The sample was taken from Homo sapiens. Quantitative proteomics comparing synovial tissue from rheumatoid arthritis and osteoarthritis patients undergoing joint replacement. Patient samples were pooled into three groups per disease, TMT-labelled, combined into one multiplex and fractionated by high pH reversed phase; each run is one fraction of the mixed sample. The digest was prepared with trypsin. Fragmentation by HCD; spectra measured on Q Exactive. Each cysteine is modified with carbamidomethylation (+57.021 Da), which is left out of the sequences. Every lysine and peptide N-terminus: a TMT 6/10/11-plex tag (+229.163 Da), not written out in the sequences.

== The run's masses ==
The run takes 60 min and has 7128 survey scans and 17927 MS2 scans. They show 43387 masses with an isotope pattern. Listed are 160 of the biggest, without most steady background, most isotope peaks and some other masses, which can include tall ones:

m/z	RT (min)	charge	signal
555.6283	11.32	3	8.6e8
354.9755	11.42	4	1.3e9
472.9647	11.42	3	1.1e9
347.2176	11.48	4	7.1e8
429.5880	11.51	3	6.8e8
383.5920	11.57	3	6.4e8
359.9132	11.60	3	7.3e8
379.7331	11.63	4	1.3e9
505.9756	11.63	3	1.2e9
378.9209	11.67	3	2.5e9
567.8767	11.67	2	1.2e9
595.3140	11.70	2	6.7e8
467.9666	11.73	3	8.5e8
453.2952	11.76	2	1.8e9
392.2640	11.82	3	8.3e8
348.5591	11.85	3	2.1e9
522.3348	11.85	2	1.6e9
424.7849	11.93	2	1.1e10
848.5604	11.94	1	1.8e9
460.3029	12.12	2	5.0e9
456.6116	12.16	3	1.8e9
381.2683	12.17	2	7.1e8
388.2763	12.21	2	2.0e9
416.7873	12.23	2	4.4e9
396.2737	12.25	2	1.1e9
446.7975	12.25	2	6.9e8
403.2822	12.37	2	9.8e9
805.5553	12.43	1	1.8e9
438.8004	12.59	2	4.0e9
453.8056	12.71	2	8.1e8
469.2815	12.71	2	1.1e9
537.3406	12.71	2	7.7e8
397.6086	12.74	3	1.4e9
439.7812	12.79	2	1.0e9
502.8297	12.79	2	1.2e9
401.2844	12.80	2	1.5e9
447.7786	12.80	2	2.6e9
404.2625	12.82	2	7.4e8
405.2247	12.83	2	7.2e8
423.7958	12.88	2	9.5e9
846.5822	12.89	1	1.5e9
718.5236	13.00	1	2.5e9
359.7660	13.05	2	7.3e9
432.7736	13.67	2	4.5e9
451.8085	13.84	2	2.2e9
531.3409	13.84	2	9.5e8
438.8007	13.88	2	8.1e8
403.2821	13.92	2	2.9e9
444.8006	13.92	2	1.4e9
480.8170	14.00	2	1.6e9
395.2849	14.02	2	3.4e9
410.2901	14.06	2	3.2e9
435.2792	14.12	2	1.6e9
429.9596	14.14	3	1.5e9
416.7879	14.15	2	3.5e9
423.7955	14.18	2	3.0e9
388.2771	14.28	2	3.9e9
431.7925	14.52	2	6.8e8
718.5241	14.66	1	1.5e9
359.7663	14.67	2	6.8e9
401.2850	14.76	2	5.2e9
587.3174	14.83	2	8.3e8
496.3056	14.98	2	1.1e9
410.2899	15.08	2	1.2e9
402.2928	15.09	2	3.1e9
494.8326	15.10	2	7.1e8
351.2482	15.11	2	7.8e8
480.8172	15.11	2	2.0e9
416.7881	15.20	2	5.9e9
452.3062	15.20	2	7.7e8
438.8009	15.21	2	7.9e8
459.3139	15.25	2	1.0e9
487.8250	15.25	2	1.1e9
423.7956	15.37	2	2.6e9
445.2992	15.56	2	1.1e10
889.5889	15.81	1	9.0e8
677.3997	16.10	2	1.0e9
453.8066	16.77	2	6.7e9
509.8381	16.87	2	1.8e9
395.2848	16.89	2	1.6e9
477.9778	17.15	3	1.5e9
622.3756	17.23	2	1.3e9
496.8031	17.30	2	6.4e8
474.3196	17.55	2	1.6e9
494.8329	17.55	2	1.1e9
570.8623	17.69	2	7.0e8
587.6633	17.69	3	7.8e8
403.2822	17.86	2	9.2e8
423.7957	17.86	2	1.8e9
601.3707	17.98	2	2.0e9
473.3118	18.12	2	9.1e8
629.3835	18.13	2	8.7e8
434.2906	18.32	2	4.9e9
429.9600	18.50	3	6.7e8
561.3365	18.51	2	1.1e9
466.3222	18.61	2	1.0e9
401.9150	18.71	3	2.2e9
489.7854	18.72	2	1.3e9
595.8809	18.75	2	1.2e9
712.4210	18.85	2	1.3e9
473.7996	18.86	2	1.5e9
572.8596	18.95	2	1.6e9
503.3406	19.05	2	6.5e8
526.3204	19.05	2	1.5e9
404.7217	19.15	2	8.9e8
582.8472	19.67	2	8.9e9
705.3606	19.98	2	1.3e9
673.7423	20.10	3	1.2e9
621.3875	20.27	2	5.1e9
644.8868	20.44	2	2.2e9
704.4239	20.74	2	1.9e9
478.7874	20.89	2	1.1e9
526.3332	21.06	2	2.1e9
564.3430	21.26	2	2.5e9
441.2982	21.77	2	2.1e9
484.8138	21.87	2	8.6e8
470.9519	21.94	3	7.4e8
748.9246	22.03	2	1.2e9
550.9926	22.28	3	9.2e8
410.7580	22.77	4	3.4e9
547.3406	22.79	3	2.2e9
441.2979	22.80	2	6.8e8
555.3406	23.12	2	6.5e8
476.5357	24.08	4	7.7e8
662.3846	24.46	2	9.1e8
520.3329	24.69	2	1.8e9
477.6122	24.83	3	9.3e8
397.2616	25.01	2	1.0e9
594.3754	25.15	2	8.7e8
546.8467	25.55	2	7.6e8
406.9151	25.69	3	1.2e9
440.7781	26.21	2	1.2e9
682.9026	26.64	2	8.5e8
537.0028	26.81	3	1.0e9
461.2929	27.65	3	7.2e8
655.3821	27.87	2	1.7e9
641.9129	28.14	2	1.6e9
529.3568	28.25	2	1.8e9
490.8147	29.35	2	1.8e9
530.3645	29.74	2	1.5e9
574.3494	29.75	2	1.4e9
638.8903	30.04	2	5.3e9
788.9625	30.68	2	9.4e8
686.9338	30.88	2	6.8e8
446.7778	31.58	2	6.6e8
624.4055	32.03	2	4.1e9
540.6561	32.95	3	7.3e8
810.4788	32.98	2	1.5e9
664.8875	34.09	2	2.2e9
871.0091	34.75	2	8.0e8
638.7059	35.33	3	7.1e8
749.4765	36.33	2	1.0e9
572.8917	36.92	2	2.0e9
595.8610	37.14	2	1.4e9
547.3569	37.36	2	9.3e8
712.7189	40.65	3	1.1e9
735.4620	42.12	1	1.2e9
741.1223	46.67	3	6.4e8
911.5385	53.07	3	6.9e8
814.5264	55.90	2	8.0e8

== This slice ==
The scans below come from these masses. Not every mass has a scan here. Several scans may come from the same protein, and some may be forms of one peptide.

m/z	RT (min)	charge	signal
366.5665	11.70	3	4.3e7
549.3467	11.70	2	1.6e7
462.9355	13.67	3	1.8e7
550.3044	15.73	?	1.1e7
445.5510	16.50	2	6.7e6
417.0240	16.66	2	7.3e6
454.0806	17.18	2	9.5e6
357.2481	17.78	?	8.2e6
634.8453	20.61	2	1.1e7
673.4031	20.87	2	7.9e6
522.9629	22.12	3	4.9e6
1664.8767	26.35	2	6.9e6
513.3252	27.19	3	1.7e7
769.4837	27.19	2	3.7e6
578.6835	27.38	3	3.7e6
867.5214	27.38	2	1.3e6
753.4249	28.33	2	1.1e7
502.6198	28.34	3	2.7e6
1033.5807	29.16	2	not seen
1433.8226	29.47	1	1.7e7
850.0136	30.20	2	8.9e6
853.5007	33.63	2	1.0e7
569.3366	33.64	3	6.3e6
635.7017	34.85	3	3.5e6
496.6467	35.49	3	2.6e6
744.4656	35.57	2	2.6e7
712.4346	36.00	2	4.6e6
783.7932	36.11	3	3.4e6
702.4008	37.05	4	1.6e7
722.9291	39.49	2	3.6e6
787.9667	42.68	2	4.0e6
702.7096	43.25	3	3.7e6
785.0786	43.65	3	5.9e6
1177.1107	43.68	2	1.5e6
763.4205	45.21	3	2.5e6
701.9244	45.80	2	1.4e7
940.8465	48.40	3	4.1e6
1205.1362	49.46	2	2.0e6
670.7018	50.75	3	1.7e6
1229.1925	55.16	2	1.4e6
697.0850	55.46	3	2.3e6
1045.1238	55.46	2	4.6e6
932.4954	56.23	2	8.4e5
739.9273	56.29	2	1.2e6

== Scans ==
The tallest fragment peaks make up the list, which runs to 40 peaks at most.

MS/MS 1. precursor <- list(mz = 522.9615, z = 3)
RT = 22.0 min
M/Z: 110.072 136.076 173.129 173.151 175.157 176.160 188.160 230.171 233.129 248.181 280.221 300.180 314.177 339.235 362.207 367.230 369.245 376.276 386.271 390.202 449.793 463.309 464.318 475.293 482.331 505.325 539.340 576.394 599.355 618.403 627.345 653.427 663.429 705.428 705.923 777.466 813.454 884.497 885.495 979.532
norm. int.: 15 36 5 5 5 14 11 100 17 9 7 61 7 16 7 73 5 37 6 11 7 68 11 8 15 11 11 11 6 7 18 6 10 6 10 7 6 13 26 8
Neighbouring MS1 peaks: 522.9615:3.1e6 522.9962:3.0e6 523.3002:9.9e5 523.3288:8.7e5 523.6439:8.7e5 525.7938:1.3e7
Fragment assignments:
mz,ion
110.072,imm(H)
136.076,imm(Y)
230.171,whole tag
314.177,b(3)++
339.235,a(1)
367.230,b(1)
376.276,y(1)
463.309,y(2)
576.394,y(3)
599.355,a(3)
627.345,b(3)
663.429,y(4)
777.466,y(5)
Candidate peptides:
#1 HPYYNSISK (confidence 99%)
Protein: Phosphoglycerate mutase 2 (PGAM2, P15259)

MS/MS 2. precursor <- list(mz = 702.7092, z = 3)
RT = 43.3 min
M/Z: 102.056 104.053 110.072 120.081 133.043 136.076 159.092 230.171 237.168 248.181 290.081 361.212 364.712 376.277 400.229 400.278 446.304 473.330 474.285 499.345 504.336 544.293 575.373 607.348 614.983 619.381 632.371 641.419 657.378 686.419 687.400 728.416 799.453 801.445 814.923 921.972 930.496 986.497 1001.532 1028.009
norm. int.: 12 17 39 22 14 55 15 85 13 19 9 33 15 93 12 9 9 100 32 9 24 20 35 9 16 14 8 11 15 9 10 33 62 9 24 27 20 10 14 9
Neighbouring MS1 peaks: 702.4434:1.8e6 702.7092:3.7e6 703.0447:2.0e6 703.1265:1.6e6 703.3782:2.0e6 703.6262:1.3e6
Fragment assignments:
mz,ion
102.056,imm(E)
104.053,imm(M)
133.043,imm(C(cam))
230.171,whole tag
376.277,y(1)
504.336,y(2)
544.293,b(3)
575.373,y(3)
657.378,b(4)
728.416,b(5)
799.453,b(6)
930.496,b(7)
1001.532,b(8)
Candidate peptides:
#1 GQELAAMACELQAQK (confidence 99%)
Protein: Periplakin (PPL, O60437)

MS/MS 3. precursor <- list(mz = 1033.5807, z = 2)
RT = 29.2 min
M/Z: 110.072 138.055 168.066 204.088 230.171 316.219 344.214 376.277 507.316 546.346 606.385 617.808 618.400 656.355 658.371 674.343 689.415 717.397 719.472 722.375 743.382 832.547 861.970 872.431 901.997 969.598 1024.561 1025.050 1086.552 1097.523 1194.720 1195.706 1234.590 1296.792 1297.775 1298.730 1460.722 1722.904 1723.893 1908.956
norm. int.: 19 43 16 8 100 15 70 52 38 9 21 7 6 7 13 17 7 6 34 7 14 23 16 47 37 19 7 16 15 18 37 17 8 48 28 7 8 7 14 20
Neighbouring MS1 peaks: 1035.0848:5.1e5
Fragment assignments:
mz,ion
110.072,imm(H)
230.171,whole tag
316.219,a(1)
344.214,b(1)
376.277,y(1)
507.316,y(2)
606.385,y(3)
617.808,b(9)++
656.355,b(4)
674.343,b(10)++
719.472,y(4)
722.375,b(11)-NH3++
743.382,b(5)
832.547,y(5)
861.970,y(13)++
872.431,b(6)
969.598,y(6)
1024.561,precursor-H2O++
1025.050,precursor-NH3++
1097.523,b(8)
1194.720,y(8)
1234.590,b(9)
Candidate peptides:
#1 NPNTSEPQHLLVMK (confidence 99%)
Protein: Sodium/potassium-transporting ATPase subunit alpha-1 (ATP1A1, P05023)

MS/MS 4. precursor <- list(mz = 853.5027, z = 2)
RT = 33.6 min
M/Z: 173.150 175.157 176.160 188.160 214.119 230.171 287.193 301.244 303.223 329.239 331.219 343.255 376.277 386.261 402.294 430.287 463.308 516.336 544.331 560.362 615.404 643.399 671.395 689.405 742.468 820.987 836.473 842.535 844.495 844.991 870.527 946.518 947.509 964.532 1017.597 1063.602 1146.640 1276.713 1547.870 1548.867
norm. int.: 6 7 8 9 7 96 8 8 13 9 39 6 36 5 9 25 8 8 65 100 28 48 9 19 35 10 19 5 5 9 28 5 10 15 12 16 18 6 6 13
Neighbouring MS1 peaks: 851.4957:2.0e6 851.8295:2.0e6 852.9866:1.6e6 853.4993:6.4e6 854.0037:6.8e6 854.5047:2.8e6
Fragment assignments:
mz,ion
214.119,int. VN
230.171,whole tag
303.223,a(1)
331.219,b(1)
376.277,y(1)
402.294,a(2)
430.287,b(2)
463.308,y(2)
516.336,a(3)
544.331,b(3)
560.362,y(3)
615.404,a(4)
643.399,b(4)
671.395,y(4)-H2O
689.405,y(4)
742.468,b(5)
836.473,y(5)
842.535,a(6)
844.495,precursor-H2O++
844.991,precursor-NH3++
870.527,b(6)
946.518,y(6)-H2O
947.509,y(6)-NH3
964.532,y(6)
1017.597,b(7)
1063.602,y(7)
1146.640,b(8)
1276.713,y(9)
Candidate peptides:
#1 TVNVVQFEPSK (confidence 99%)
Protein: Glycine--tRNA ligase (GARS1, P41250)

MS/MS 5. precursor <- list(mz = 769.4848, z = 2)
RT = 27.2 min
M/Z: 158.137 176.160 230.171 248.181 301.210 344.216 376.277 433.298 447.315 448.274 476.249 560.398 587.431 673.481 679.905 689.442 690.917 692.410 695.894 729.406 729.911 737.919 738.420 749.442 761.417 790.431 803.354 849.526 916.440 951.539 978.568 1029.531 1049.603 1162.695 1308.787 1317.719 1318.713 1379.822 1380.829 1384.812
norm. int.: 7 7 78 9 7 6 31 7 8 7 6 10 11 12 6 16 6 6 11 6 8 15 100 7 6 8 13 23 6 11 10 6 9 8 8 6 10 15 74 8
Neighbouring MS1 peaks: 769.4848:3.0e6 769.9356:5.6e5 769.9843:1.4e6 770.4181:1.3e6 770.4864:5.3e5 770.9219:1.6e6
Fragment assignments:
mz,ion
230.171,whole tag
376.277,y(1)
560.398,y(3)
587.431,b(1)
689.442,y(4)
849.526,b(3)
951.539,y(6)
978.568,b(4)
1049.603,b(5)
1162.695,b(6)
Candidate peptides:
#1 KFDEALK (confidence 99%)
Protein: ATP-dependent 6-phosphofructokinase, muscle type (PFKM, P08237)

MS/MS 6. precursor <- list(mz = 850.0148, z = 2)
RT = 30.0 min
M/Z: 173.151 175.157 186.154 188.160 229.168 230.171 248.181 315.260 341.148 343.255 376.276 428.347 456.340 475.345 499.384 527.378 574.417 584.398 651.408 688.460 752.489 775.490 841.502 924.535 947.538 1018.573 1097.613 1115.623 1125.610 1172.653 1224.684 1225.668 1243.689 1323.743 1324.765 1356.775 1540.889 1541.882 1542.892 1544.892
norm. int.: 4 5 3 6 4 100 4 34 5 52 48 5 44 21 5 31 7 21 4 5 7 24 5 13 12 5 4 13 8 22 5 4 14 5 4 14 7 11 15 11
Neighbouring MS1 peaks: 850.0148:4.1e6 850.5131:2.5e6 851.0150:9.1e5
Fragment assignments:
mz,ion
230.171,whole tag
315.260,a(1)
341.148,int. PAGD
343.255,b(1)
376.276,y(1)
428.347,a(2)
456.340,b(2)
475.345,y(2)
499.384,a(3)
527.378,b(3)
574.417,y(3)
584.398,b(4)
688.460,y(4)
752.489,b(6)
775.490,y(5)
841.502,precursor-NH3++
924.535,b(8)
947.538,y(7)
1018.573,y(8)
1097.613,y(9)-H2O
1115.623,y(9)
1125.610,b(10)
1172.653,y(10)
1224.684,b(11)
1225.668,y(11)-H2O
1243.689,y(11)
1323.743,b(12)
1356.775,y(12)
Candidate peptides:
#1 ILAGPAGDSNVVK (confidence 99%)
Protein: von Willebrand factor (VWF, P04275)

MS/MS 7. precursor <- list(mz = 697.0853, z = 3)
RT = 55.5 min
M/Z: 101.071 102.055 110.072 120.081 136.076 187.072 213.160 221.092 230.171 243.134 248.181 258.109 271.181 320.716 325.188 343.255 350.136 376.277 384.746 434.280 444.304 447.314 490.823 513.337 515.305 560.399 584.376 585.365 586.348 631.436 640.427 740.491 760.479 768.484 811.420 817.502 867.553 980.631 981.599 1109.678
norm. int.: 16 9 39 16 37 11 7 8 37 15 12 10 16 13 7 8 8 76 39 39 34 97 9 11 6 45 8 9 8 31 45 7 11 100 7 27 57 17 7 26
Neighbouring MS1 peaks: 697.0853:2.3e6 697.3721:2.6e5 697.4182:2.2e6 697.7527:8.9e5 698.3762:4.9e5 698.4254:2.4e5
Fragment assignments:
mz,ion
101.071,imm(Q)
102.055,imm(E)
136.076,imm(Y)
187.072,int. GE
213.160,int. VL
221.092,int. YG
230.171,whole tag
243.134,int. LE
258.109,int. GEA
325.188,int. PVQ
343.255,b(1)
350.136,int. EYG
376.277,y(1)
444.304,b(2)
447.314,y(2)
560.399,y(3)
631.436,y(4)
640.427,b(4)
740.491,a(5)
760.479,y(5)
768.484,b(5)
817.502,y(6)
867.553,b(6)
980.631,b(7)
1109.678,b(8)
Candidate peptides:
#1 LTPVQVLEYGEAIAK (confidence 99%)
Protein: Sorbin and SH3 domain-containing protein 1 (SORBS1, Q9BX66)

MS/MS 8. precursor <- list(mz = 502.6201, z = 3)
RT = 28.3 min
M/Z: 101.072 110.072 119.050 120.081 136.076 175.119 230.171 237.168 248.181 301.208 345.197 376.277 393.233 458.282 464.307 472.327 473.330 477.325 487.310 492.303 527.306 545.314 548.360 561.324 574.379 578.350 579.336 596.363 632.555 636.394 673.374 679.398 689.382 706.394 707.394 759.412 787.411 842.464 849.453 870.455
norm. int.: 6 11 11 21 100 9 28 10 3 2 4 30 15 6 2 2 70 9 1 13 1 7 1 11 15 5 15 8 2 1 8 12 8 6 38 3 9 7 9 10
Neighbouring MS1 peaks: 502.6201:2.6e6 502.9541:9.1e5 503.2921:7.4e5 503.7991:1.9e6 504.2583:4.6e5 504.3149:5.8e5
Fragment assignments:
mz,ion
101.072,imm(Q)
136.076,imm(Y)
230.171,whole tag
237.168,y(2)++
376.277,y(1)
393.233,b(1)
464.307,a(2)
473.330,y(2)
492.303,b(2)
561.324,b(3)-H2O
579.336,b(3)
636.394,y(3)
679.398,a(4)
689.382,b(4)-H2O
707.394,b(4)
842.464,a(5)
870.455,b(5)
Candidate peptides:
#1 YVSQYYPK (confidence 99%)
Protein: Heterochromatin protein 1-binding protein 3 (HP1BP3, Q5SSJ5)

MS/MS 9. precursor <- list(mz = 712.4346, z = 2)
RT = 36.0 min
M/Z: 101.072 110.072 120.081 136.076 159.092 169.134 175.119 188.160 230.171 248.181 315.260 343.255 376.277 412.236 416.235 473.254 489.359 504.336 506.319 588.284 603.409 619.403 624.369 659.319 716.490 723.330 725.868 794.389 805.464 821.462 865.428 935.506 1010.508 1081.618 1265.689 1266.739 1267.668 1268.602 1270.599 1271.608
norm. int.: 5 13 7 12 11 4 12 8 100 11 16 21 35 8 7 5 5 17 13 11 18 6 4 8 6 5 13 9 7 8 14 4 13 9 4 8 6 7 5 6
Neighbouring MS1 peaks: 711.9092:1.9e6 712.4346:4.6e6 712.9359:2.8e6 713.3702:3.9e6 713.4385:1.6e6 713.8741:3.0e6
Fragment assignments:
mz,ion
136.076,imm(Y)
230.171,whole tag
315.260,a(1)
343.255,b(1)
376.277,y(1)
489.359,y(2)
506.319,b(2)
603.409,y(3)
619.403,b(3)
805.464,y(5)
821.462,b(5)
935.506,b(6)
1081.618,y(7)
Candidate peptides:
#1 IYLSDNLK (confidence 99%)
Protein: Fibronectin type III domain-containing protein 1 (FNDC1, Q4ZHG4)
Looks chimeric with: ADGSYAAWLSR/2 at m/z 713.37, with y(1) 175.119, b(2) 416.235, b(3) 473.254, b(6) 794.389, b(7) 865.428, y(9) 1010.508

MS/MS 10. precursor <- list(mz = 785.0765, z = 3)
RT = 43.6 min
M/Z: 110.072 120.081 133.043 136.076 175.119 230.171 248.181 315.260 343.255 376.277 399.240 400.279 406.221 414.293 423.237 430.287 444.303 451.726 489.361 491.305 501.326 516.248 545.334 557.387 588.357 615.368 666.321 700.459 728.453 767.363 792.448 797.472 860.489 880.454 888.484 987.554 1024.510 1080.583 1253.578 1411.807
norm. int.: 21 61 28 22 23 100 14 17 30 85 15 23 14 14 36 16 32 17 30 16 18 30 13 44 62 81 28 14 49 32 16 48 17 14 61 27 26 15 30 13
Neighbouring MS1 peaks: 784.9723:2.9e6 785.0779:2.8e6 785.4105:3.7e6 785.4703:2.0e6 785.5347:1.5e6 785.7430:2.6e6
Fragment assignments:
mz,ion
120.081,imm(F)
133.043,imm(C(cam))
175.119,y(1)
230.171,whole tag
400.279,b(2)
423.237,y(3)
501.326,b(3)
615.368,b(4)
666.321,y(6)
700.459,a(5)
728.453,b(5)
767.363,y(7)
860.489,a(6)
880.454,y(8)
888.484,b(6)
987.554,b(7)
1024.510,y(10)
1253.578,y(13)
Candidate peptides:
#1 GITNLCVIGGDGSLTGADTFR (confidence 99%)
Protein: ATP-dependent 6-phosphofructokinase, muscle type (PFKM, P08237)

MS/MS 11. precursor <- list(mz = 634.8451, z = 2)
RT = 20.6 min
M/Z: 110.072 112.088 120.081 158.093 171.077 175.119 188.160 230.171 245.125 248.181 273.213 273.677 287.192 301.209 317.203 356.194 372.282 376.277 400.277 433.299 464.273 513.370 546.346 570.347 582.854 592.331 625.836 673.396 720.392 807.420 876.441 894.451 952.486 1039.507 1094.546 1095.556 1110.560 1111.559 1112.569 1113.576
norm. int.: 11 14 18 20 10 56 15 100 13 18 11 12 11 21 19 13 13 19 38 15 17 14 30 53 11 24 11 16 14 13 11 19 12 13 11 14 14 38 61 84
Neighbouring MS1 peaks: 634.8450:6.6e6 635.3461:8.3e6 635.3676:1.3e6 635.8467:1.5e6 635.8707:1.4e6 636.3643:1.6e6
Fragment assignments:
mz,ion
112.088,imm(R-NH3)
120.081,imm(F)
158.093,y(1)-NH3
175.119,y(1)
230.171,whole tag
245.125,y(2)-NH3
317.203,b(1)
464.273,b(2)
592.331,b(3)
625.836,precursor-H2O++
720.392,b(4)
807.420,b(5)
876.441,b(6)-H2O
894.451,b(6)
952.486,y(8)
Candidate peptides:
#1 SFQQSSLSR (confidence 99%)
Protein: Matrin-3 (MATR3, P43243)

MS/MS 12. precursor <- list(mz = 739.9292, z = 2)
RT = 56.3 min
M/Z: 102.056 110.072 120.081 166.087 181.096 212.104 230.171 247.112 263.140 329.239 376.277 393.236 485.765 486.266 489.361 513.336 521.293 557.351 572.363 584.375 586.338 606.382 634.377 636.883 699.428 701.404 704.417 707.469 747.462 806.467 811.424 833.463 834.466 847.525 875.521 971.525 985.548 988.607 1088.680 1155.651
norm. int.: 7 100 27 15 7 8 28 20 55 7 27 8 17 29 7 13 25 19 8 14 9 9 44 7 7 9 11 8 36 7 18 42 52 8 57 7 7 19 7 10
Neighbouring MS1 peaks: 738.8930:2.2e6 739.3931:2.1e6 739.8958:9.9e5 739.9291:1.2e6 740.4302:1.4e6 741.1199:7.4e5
Fragment assignments:
mz,ion
102.056,imm(E)
120.081,imm(F)
166.087,y(1)
230.171,whole tag
263.140,y(2)
393.236,b(1)
521.293,b(2)
606.382,a(3)
634.377,b(3)
747.462,b(4)
847.525,a(5)
875.521,b(5)
988.607,b(6)
Candidate peptides:
#1 YQLLQLVEPF (confidence 99%)
Protein: Matrin-3 (MATR3, P43243)

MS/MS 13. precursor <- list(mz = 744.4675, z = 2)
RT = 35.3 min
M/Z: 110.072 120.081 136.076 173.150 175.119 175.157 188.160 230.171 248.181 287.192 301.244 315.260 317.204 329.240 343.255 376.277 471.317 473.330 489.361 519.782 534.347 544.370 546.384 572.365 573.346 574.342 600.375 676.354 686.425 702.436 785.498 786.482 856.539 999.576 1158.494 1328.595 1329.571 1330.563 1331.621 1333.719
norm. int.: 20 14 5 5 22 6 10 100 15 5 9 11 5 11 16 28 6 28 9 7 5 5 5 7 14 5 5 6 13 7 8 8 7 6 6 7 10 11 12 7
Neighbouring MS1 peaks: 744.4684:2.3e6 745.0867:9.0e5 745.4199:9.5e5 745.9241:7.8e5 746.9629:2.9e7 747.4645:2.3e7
Fragment assignments:
mz,ion
230.171,whole tag
315.260,a(1)
343.255,b(1)
376.277,y(1)
471.317,b(2)
489.361,y(2)
544.370,a(3)
572.365,b(3)
573.346,y(8)++
785.498,y(5)-NH3
999.576,b(7)
Candidate peptides:
#1 LQTNIEALK (confidence 85%)
#2 LTEIVASAPK via the M+1 peak (confidence 10%)
More than one sequence is compatible with the scan.
Protein: Myoferlin (MYOF, Q9NZM1)

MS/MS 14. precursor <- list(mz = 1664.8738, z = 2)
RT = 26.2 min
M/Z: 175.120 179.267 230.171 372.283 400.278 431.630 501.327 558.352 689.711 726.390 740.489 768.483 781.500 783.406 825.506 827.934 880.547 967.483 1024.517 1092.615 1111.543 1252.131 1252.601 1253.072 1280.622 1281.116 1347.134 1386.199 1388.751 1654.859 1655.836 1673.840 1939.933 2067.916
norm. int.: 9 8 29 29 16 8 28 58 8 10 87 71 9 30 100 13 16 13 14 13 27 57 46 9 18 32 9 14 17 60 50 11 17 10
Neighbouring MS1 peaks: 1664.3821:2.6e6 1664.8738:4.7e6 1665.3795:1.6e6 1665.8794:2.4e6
Fragment assignments: nothing assigned
Candidate peptides: unknown

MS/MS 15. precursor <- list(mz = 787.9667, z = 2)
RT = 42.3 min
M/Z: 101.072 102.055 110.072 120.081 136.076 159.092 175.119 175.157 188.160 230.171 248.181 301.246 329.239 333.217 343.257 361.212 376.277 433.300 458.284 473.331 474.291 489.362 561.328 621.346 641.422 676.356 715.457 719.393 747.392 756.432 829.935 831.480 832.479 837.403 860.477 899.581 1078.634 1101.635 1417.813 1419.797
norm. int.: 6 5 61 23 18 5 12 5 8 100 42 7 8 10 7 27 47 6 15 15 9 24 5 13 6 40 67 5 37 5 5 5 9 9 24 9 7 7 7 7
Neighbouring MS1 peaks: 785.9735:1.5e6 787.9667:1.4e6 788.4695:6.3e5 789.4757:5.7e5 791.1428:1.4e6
Fragment assignments:
mz,ion
102.055,imm(E)
230.171,whole tag
333.217,a(1)
361.212,b(1)
376.277,y(1)
474.291,b(2)
489.362,y(2)
561.328,b(3)
676.356,b(4)
715.457,y(4)
719.393,a(5)
747.392,b(5)
832.479,a(6)
860.477,b(6)
899.581,y(6)
1101.635,y(8)
Candidate peptides:
#1 MISDAIPELK (confidence 99%)
Protein: Malate dehydrogenase, mitochondrial (MDH2, P40926)

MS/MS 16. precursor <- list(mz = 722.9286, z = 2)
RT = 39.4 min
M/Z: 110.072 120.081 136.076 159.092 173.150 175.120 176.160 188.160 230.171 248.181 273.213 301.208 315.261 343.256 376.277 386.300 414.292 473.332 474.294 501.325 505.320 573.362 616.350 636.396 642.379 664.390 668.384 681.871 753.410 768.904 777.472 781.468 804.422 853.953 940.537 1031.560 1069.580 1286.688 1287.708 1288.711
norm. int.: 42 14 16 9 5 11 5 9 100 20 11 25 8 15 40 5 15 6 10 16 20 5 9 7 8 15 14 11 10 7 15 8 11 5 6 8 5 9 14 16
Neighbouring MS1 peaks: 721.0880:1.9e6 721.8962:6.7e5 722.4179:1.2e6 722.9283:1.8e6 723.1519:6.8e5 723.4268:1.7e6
Fragment assignments:
mz,ion
136.076,imm(Y)
230.171,whole tag
273.213,a(1)
301.208,b(1)
376.277,y(1)
386.300,a(2)
414.292,b(2)
473.332,a(3)
501.325,b(3)
505.320,y(2)
636.396,a(4)
664.390,b(4)
668.384,y(3)
777.472,b(5)
781.468,y(4)
940.537,b(6)
1031.560,y(6)
1069.580,b(7)
Candidate peptides:
#1 ALSYLYEK (confidence 99%)
Protein: Kynurenine--oxoglutarate transaminase 3 (KYAT3, Q6YP21)

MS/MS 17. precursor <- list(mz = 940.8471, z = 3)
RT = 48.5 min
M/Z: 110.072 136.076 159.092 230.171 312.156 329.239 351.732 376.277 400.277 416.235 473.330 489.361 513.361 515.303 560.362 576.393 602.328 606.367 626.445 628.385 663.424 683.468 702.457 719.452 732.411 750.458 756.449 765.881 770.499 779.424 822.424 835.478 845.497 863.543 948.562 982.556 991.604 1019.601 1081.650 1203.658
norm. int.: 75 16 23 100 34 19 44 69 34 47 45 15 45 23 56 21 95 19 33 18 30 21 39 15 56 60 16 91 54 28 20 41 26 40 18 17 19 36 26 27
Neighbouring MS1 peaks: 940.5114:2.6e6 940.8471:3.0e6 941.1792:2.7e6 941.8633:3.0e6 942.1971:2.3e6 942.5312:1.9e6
Fragment assignments:
mz,ion
159.092,imm(W)
230.171,whole tag
351.732,b(2)++
376.277,y(1)
489.361,y(2)
576.393,y(3)
602.328,b(7)++
663.424,y(4)
702.457,b(2)
750.458,y(5)
765.881,b(10)++
822.424,b(11)++
863.543,y(6)
991.604,y(7)
1203.658,b(7)
Candidate peptides:
#1 KDPTGMDPDDIWQLSSSLK (confidence 99%)
Protein: Signal peptidase complex subunit 2 (SPCS2, Q15005)

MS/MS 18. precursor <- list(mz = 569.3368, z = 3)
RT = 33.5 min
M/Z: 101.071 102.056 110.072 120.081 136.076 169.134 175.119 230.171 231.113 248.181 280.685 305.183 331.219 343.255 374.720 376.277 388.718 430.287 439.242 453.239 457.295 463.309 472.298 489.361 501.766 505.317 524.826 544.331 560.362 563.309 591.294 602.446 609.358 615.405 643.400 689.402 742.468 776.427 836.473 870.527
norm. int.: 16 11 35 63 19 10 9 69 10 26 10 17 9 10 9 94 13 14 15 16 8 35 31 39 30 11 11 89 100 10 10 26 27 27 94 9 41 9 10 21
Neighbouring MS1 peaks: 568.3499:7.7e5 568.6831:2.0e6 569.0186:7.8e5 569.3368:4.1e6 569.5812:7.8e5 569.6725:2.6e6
Same neutral mass as scan 4, at another charge and at about the same time. Recurring here: scan 4's b(4), b(5), b(6), y(1), y(2), y(3), y(4) and y(5).
Fragment assignments:
mz,ion
101.071,imm(Q)
102.056,imm(E)
120.081,imm(F)
230.171,whole tag
280.685,y(3)++
331.219,b(1)
376.277,y(1)
430.287,b(2)
463.309,y(2)
544.331,b(3)
560.362,y(3)
615.405,a(4)
643.400,b(4)
689.402,y(4)
742.468,b(5)
836.473,y(5)
870.527,b(6)
Candidate peptides:
#1 TVNVVQFEPSK (confidence 99%)
Protein: Glycine--tRNA ligase (GARS1, P41250)

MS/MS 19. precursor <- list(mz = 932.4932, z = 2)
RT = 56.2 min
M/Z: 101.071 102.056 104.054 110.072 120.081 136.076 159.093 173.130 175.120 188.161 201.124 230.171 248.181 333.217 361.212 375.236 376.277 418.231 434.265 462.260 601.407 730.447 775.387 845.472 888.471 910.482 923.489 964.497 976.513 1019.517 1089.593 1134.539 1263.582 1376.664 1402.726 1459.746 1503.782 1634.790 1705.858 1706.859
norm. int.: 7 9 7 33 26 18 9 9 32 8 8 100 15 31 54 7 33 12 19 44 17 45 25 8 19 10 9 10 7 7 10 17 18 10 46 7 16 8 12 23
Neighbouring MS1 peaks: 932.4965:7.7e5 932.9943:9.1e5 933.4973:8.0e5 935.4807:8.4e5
Fragment assignments:
mz,ion
102.056,imm(E)
104.054,imm(M)
173.130,int. IS-CO
175.120,y(1)
201.124,int. IS
230.171,whole tag
333.217,a(1)
361.212,b(1)
375.236,y(3)
434.265,a(2)
462.260,b(2)
601.407,y(5)
730.447,y(6)
775.387,b(5)
845.472,y(7)
888.471,b(6)
923.489,precursor-H2O++
976.513,y(8)
1019.517,b(7)
1089.593,y(9)
1134.539,b(8)
1263.582,b(9)
1376.664,b(10)
1402.726,y(12)
1503.782,y(13)
Candidate peptides:
#1 MTPSELMDEIISIR (confidence 99%)
Protein: Myoferlin (MYOF, Q9NZM1)

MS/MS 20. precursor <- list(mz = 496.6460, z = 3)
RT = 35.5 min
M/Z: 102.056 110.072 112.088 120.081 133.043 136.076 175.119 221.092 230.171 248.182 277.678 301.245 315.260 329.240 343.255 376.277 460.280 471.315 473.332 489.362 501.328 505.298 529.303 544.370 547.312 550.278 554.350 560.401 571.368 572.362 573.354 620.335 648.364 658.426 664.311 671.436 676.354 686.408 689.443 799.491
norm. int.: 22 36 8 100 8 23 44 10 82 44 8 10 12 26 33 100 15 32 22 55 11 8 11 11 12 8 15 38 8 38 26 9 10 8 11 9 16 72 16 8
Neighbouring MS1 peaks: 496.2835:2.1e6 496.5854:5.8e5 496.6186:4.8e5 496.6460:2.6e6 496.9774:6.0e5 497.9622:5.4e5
The same neutral mass as scan 13, in a different charge state and at about the same time. The peaks in common include scan 13's b(1), b(2), b(3), y(1) and y(2).
Fragment assignments:
mz,ion
102.056,imm(E)
230.171,whole tag
315.260,a(1)
343.255,b(1)
376.277,y(1)
471.315,b(2)
489.362,y(2)
544.370,a(3)
554.350,b(3)-H2O
560.401,y(3)
572.362,b(3)
671.436,y(4)-H2O
686.408,b(4)
689.443,y(4)
799.491,b(5)
Candidate peptides:
#1 LQTNIEALK (confidence 99%)
Protein: Myoferlin (MYOF, Q9NZM1)

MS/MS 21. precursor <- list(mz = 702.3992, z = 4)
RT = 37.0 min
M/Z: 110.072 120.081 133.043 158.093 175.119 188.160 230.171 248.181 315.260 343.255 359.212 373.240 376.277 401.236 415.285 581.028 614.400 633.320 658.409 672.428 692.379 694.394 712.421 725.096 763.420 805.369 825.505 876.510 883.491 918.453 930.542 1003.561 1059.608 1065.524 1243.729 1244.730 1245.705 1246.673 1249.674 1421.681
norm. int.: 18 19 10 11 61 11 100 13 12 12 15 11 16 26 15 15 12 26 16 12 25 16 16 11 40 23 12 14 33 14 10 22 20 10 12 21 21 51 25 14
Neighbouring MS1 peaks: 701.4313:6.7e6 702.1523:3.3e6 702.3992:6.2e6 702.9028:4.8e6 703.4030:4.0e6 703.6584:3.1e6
Fragment assignments:
mz,ion
120.081,imm(F)
158.093,y(1)-NH3
175.119,y(1)
230.171,whole tag
359.212,b(1)
415.285,b(3)++
581.028,b(9)+++
633.320,y(5)
725.096,b(13)+++
805.369,y(7)
918.453,y(8)
1065.524,y(9)
1421.681,y(12)
Candidate peptides:
#1 ELKPTKPMQFLGDEETVR via the M+1 peak (confidence 85%)
#2 ELKPTKPMQ[Deamidated]FLGDEETVR (confidence 5%)
The 1 Da shift has two readings: isotope or deamidation.
Protein: Phosphoglycerate mutase 2 (PGAM2, P15259)

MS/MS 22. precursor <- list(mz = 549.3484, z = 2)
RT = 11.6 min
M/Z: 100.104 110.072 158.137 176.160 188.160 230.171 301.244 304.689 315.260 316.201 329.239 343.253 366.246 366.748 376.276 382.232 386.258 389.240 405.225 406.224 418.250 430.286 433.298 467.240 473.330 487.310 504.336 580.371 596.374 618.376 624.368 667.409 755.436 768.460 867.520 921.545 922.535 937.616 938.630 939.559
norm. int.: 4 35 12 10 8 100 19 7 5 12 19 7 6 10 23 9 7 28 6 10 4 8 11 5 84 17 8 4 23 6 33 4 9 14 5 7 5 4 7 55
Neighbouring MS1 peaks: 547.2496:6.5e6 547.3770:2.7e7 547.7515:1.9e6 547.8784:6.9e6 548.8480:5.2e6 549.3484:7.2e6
Fragment assignments:
mz,ion
110.072,imm(H)
230.171,whole tag
315.260,a(1)
343.253,b(1)
376.276,y(1)
433.298,y(2)
487.310,y(3)-NH3
504.336,y(3)
624.368,y(4)-NH3
755.436,y(6)
Candidate peptides:
#1 IGGHAGK (confidence 98%)
Protein: Malate dehydrogenase, mitochondrial (MDH2, P40926)

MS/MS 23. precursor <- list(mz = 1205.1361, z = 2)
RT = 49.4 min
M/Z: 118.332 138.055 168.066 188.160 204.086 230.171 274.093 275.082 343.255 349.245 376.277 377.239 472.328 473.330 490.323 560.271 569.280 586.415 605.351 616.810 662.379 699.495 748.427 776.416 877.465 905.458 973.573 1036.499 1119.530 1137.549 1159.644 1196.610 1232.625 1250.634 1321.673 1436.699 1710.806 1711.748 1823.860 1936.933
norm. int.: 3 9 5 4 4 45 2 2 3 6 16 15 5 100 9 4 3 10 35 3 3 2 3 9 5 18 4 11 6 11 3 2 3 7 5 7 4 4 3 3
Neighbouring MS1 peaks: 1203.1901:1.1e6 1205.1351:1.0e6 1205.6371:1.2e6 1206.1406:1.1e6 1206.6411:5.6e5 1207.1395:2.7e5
Fragment assignments:
mz,ion
230.171,whole tag
275.082,int. CN
349.245,a(1)
376.277,y(1)
377.239,b(1)
473.330,y(2)
490.323,b(2)
586.415,y(3)
605.351,b(3)
662.379,b(4)
699.495,y(4)
748.427,a(5)
776.416,b(5)
877.465,a(6)
905.458,b(6)
973.573,y(6)
1036.499,b(7)
1119.530,b(8)-H2O
1137.549,b(8)
1159.644,y(8)
1196.610,precursor-NH3++
1232.625,b(9)-H2O
1250.634,b(9)
1321.673,b(10)
1436.699,b(11)
1823.860,b(14)
1936.933,b(15)
Candidate peptides:
#1 FLDGNEMTLADCNLLPK (confidence 99%)
Protein: Chloride intracellular channel protein 4 (CLIC4, Q9Y696)

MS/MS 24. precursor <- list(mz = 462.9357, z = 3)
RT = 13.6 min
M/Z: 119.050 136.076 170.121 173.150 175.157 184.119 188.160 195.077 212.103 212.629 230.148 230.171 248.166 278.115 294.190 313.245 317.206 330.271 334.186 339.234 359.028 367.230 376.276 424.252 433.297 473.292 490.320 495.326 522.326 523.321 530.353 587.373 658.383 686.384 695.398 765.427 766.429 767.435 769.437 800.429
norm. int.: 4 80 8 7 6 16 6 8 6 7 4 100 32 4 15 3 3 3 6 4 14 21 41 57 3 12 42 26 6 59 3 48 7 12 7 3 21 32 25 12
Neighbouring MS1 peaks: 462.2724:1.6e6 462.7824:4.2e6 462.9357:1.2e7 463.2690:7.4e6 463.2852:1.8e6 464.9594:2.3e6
Fragment assignments:
mz,ion
136.076,imm(Y)
184.119,b(1)++
212.103,int. NP
212.629,b(2)++
230.171,whole tag
278.115,int. YN
294.190,y(3)++
339.234,a(1)
367.230,b(1)
376.276,y(1)
424.252,b(2)
473.292,y(2)-NH3
490.320,y(2)
495.326,a(3)
523.321,b(3)
587.373,y(3)
686.384,b(4)
800.429,b(5)
Candidate peptides:
#1 HGVYNPNK (confidence 99%)
Protein: Malate dehydrogenase, mitochondrial (MDH2, P40926)

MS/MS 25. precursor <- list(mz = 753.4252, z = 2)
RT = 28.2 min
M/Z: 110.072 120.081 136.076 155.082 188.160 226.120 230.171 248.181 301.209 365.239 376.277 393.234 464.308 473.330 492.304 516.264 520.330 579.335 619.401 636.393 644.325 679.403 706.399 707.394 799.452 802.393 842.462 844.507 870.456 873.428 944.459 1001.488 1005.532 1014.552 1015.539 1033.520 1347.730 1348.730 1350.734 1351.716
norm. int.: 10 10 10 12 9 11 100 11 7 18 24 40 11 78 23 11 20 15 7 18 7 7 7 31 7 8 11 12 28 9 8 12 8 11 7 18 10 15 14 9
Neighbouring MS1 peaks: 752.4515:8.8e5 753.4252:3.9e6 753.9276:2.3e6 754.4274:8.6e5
Same neutral mass as scan 8, in a different charge state and at about the same time. The peaks in common include scan 8's b(1), b(2), b(3), b(4), b(5), y(1), y(2) and y(3).
Fragment assignments:
mz,ion
136.076,imm(Y)
230.171,whole tag
365.239,a(1)
376.277,y(1)
393.234,b(1)
464.308,a(2)
473.330,y(2)
492.304,b(2)
579.335,b(3)
636.393,y(3)
679.403,a(4)
707.394,b(4)
799.452,y(4)
842.462,a(5)
870.456,b(5)
1005.532,a(6)
1014.552,y(6)
1033.520,b(6)
Candidate peptides:
#1 YVSQYYPK (confidence 99%)
Protein: Heterochromatin protein 1-binding protein 3 (HP1BP3, Q5SSJ5)

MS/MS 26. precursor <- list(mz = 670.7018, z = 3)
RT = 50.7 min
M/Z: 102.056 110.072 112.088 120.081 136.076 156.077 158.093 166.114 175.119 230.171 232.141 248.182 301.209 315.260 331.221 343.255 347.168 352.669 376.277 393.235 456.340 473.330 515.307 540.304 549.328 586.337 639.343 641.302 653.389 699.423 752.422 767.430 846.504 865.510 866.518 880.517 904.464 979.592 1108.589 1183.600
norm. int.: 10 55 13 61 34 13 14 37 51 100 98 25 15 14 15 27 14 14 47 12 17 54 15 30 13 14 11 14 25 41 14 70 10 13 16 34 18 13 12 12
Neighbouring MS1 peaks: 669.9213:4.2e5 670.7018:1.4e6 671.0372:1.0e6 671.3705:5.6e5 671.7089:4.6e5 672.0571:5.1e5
Fragment assignments:
mz,ion
102.056,imm(E)
112.088,imm(R-NH3)
120.081,imm(F)
136.076,imm(Y)
158.093,y(1)-NH3
166.114,y(2)++
175.119,y(1)
230.171,whole tag
331.221,y(2)
352.669,y(5)++
393.235,b(1)
540.304,b(2)
653.389,b(3)
767.430,b(4)
880.517,b(5)
979.592,b(6)
Candidate peptides:
#1 YFLNLVLVDEEDRR (confidence 99%)
Protein: Vacuolar protein sorting-associated protein 26A (VPS26A, O75436)

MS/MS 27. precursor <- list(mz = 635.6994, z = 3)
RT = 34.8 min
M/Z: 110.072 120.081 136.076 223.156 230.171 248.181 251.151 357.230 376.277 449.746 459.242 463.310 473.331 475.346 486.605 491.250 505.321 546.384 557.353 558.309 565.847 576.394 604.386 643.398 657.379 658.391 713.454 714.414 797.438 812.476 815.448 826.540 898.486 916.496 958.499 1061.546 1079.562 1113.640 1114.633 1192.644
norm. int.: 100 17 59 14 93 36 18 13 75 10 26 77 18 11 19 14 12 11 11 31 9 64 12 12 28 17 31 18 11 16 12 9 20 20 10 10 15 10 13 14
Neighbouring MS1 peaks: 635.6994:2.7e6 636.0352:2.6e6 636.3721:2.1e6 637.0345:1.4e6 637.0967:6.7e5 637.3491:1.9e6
Fragment assignments:
mz,ion
110.072,imm(H)
136.076,imm(Y)
223.156,y(2)-H2O++
230.171,whole tag
251.151,int. LH
357.230,y(4)++
376.277,y(1)
459.242,b(2)
463.310,y(2)
558.309,b(3)
576.394,y(3)
657.379,b(4)
713.454,y(4)
797.438,b(6)-H2O
815.448,b(6)
826.540,y(5)
898.486,b(7)-H2O
916.496,b(7)
1061.546,b(8)-H2O
1079.562,b(8)
1192.644,b(9)
Candidate peptides:
#1 NDVVGTTYLHLSK (confidence 99%)
Protein: Myoferlin (MYOF, Q9NZM1)

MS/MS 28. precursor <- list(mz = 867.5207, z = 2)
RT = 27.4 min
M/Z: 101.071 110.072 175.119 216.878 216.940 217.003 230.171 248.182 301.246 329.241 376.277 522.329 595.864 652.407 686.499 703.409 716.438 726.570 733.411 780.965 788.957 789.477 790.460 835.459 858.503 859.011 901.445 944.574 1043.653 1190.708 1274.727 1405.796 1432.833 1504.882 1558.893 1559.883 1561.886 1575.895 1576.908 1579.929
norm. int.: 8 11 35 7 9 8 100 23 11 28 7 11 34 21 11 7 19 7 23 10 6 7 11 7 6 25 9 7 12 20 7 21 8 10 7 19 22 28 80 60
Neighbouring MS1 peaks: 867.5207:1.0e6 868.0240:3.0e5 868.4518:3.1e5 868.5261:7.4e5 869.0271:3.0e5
Fragment assignments:
mz,ion
101.071,imm(Q)
175.119,y(1)
230.171,whole tag
301.246,a(1)
329.241,b(1)
522.329,b(5)++
595.864,b(6)++
652.407,b(7)++
686.499,b(2)
703.409,y(9)++
716.438,b(8)++
790.460,y(6)
858.503,precursor-H2O++
859.011,precursor-NH3++
944.574,b(4)
1043.653,b(5)
1190.708,b(6)
1405.796,y(9)
Candidate peptides:
#1 VKEEVFIQQR (confidence 99%)
Protein: von Willebrand factor (VWF, P04275)

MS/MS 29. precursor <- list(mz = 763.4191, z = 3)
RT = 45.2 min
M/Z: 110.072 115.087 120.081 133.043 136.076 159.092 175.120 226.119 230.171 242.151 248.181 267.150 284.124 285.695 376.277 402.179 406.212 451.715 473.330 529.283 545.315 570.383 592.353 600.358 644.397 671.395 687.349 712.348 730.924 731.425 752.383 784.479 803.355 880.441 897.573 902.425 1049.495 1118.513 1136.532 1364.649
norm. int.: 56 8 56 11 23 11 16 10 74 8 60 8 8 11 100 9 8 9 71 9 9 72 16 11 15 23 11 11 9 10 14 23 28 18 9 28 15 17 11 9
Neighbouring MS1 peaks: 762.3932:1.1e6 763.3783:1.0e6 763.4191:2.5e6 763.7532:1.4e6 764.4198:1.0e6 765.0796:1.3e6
Fragment assignments:
mz,ion
120.081,imm(F)
133.043,imm(C(cam))
230.171,whole tag
242.151,int. LQ
285.695,y(3)++
376.277,y(1)
473.330,y(2)
529.283,b(3)
570.383,y(3)
803.355,b(5)
902.425,b(6)
1049.495,b(7)
1118.513,b(8)-H2O
1136.532,b(8)
1364.649,b(10)
Candidate peptides:
#1 PSDNCVFSVELQLPPK (confidence 99%)
Protein: Amine oxidase [copper-containing] 3 (AOC3, Q16853)

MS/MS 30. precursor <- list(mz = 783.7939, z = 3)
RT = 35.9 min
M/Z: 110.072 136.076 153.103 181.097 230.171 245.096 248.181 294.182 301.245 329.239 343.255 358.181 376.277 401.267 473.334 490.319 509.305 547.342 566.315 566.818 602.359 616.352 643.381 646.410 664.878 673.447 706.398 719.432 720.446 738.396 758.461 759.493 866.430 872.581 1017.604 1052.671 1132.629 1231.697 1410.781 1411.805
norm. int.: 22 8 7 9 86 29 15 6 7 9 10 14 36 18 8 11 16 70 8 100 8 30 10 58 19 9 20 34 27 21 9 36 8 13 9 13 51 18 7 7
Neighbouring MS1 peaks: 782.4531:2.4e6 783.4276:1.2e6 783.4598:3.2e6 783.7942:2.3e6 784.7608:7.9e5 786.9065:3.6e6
Fragment assignments: nothing assigned
Candidate peptides: not identified
Seems to contain ions of: VKDTDDVPM[Oxidation]ILVGNK/3 at m/z 783.12, with y(1) 376.277, y(2) 490.319, y(3) 547.342, y(4) 646.410, y(5) 759.493, y(6) 872.581, b(5) 1017.604, b(6) 1132.629, b(7) 1231.697

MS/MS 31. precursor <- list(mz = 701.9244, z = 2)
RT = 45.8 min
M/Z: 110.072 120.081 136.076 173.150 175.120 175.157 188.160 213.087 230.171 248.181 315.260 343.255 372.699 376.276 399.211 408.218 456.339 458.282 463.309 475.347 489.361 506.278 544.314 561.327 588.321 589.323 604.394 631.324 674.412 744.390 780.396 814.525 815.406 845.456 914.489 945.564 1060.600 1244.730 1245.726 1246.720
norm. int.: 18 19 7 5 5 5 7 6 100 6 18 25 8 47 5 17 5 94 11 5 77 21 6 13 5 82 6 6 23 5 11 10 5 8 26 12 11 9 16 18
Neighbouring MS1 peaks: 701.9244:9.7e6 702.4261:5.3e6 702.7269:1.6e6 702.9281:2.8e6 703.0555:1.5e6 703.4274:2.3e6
Fragment assignments:
mz,ion
213.087,int. PD
230.171,whole tag
315.260,a(1)
343.255,b(1)
376.276,y(1)
458.282,b(2)
489.361,y(2)
561.327,a(3)
589.323,b(3)
604.394,y(3)
814.525,y(5)
914.489,b(6)
945.564,y(6)
1060.600,y(7)
Candidate peptides:
#1 LDMIPDLK (confidence 99%)
Protein: Myoferlin (MYOF, Q9NZM1)

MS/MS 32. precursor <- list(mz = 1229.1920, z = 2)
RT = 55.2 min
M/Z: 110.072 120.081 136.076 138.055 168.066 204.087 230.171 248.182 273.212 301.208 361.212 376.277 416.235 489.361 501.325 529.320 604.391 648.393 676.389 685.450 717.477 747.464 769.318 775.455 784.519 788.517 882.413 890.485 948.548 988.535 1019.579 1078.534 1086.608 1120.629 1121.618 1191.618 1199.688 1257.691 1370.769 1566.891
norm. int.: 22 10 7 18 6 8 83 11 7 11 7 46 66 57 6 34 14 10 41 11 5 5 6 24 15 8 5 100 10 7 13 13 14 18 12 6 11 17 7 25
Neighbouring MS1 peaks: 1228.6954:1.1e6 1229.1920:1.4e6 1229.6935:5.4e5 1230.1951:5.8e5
Fragment assignments:
mz,ion
110.072,imm(H)
120.081,imm(F)
230.171,whole tag
273.212,a(1)
301.208,b(1)
376.277,y(1)
416.235,b(2)
489.361,y(2)
501.325,a(3)
529.320,b(3)
604.391,y(3)
648.393,a(4)
676.389,b(4)
717.477,y(4)
747.464,a(5)
775.455,b(5)
788.517,y(5)
890.485,b(6)
948.548,y(6)
1019.579,y(7)
1086.608,b(8)
1120.629,y(8)
1199.688,b(9)
1257.691,y(9)
1370.769,y(10)
1566.891,y(12)
Candidate peptides:
#1 ADIFVDPVLHTACALDIK via the M+1 peak (confidence 99%)
Protein: Golgi apparatus protein 1 (GLG1, Q92896)

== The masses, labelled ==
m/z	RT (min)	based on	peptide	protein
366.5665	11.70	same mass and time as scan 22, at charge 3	IGGHAGK	MDH2
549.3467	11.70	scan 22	IGGHAGK	MDH2
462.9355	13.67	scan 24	HGVYNPNK	MDH2
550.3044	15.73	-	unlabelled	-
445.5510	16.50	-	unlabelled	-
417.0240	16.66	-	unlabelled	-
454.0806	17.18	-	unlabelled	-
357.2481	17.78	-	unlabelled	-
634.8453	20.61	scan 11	SFQQSSLSR	MATR3
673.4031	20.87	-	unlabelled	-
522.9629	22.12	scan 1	HPYYNSISK	PGAM2
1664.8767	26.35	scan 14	unlabelled	-
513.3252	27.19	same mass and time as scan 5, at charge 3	KFDEALK	PFKM
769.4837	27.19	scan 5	KFDEALK	PFKM
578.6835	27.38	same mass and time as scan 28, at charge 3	VKEEVFIQQR	VWF
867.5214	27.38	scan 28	VKEEVFIQQR	VWF
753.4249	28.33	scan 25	YVSQYYPK	HP1BP3
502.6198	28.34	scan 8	YVSQYYPK	HP1BP3
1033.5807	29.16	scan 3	NPNTSEPQHLLVMK	ATP1A1
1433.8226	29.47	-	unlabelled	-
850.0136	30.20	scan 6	ILAGPAGDSNVVK	VWF
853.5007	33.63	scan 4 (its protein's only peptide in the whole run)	TVNVVQFEPSK	GARS1 (rests on one peptide)
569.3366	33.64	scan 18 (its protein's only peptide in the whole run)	TVNVVQFEPSK	GARS1 (rests on one peptide)
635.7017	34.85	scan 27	NDVVGTTYLHLSK	MYOF
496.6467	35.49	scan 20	LQTNIEALK	MYOF
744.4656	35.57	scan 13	LQTNIEALK	MYOF
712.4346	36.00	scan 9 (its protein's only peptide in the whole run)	IYLSDNLK	FNDC1 (rests on one peptide)
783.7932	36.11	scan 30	unlabelled	-
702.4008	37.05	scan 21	ELKPTKPMQFLGDEETVR via the M+1 peak	PGAM2
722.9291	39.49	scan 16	ALSYLYEK	KYAT3
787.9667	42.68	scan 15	MISDAIPELK	MDH2
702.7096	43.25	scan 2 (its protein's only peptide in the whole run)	GQELAAMACELQAQK	PPL (rests on one peptide)
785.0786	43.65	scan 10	GITNLCVIGGDGSLTGADTFR	PFKM
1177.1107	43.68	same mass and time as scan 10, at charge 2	GITNLCVIGGDGSLTGADTFR	PFKM
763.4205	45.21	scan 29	PSDNCVFSVELQLPPK	AOC3
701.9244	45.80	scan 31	LDMIPDLK	MYOF
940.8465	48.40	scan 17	KDPTGMDPDDIWQLSSSLK	SPCS2
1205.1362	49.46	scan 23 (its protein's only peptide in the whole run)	FLDGNEMTLADCNLLPK	CLIC4 (rests on one peptide)
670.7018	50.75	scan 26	YFLNLVLVDEEDRR	VPS26A
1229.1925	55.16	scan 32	ADIFVDPVLHTACALDIK via the M+1 peak	GLG1
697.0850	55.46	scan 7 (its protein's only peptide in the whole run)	LTPVQVLEYGEAIAK	SORBS1 (rests on one peptide)
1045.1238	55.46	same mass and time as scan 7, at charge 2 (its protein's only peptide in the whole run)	LTPVQVLEYGEAIAK	SORBS1 (rests on one peptide)
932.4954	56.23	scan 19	MTPSELMDEIISIR	MYOF
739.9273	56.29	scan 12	YQLLQLVEPF	MATR3

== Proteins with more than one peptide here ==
- Scans 1 and 21: 2 peptides of Phosphoglycerate mutase 2 (PGAM2, P15259). These scans cover residues 130-138 and 223-240 of its 253 residues.
- Scans 5 and 10: 2 peptides of ATP-dependent 6-phosphofructokinase, muscle type (PFKM, P08237). These scans cover residues 109-129 and 366-372 of its 780 residues.
- Scans 6 and 28: 2 peptides of von Willebrand factor (VWF, P04275). These scans cover residues 1838-1850 and 2536-2545 of its 2813 residues.
- Scans 11 and 12: 2 peptides of Matrin-3 (MATR3, P43243). These scans cover residues 4-12 and 413-422 of its 847 residues.
- Scans 13, 19, 20, 27 and 31: 4 peptides of Myoferlin (MYOF, Q9NZM1). These scans cover residues 251-264, 451-463, 667-675 and 1921-1928 of its 2061 residues.
- Scans 15, 22 and 24: 3 peptides of Malate dehydrogenase, mitochondrial (MDH2, P40926). These scans cover residues 158-165, 197-203 and 315-324 of its 338 residues.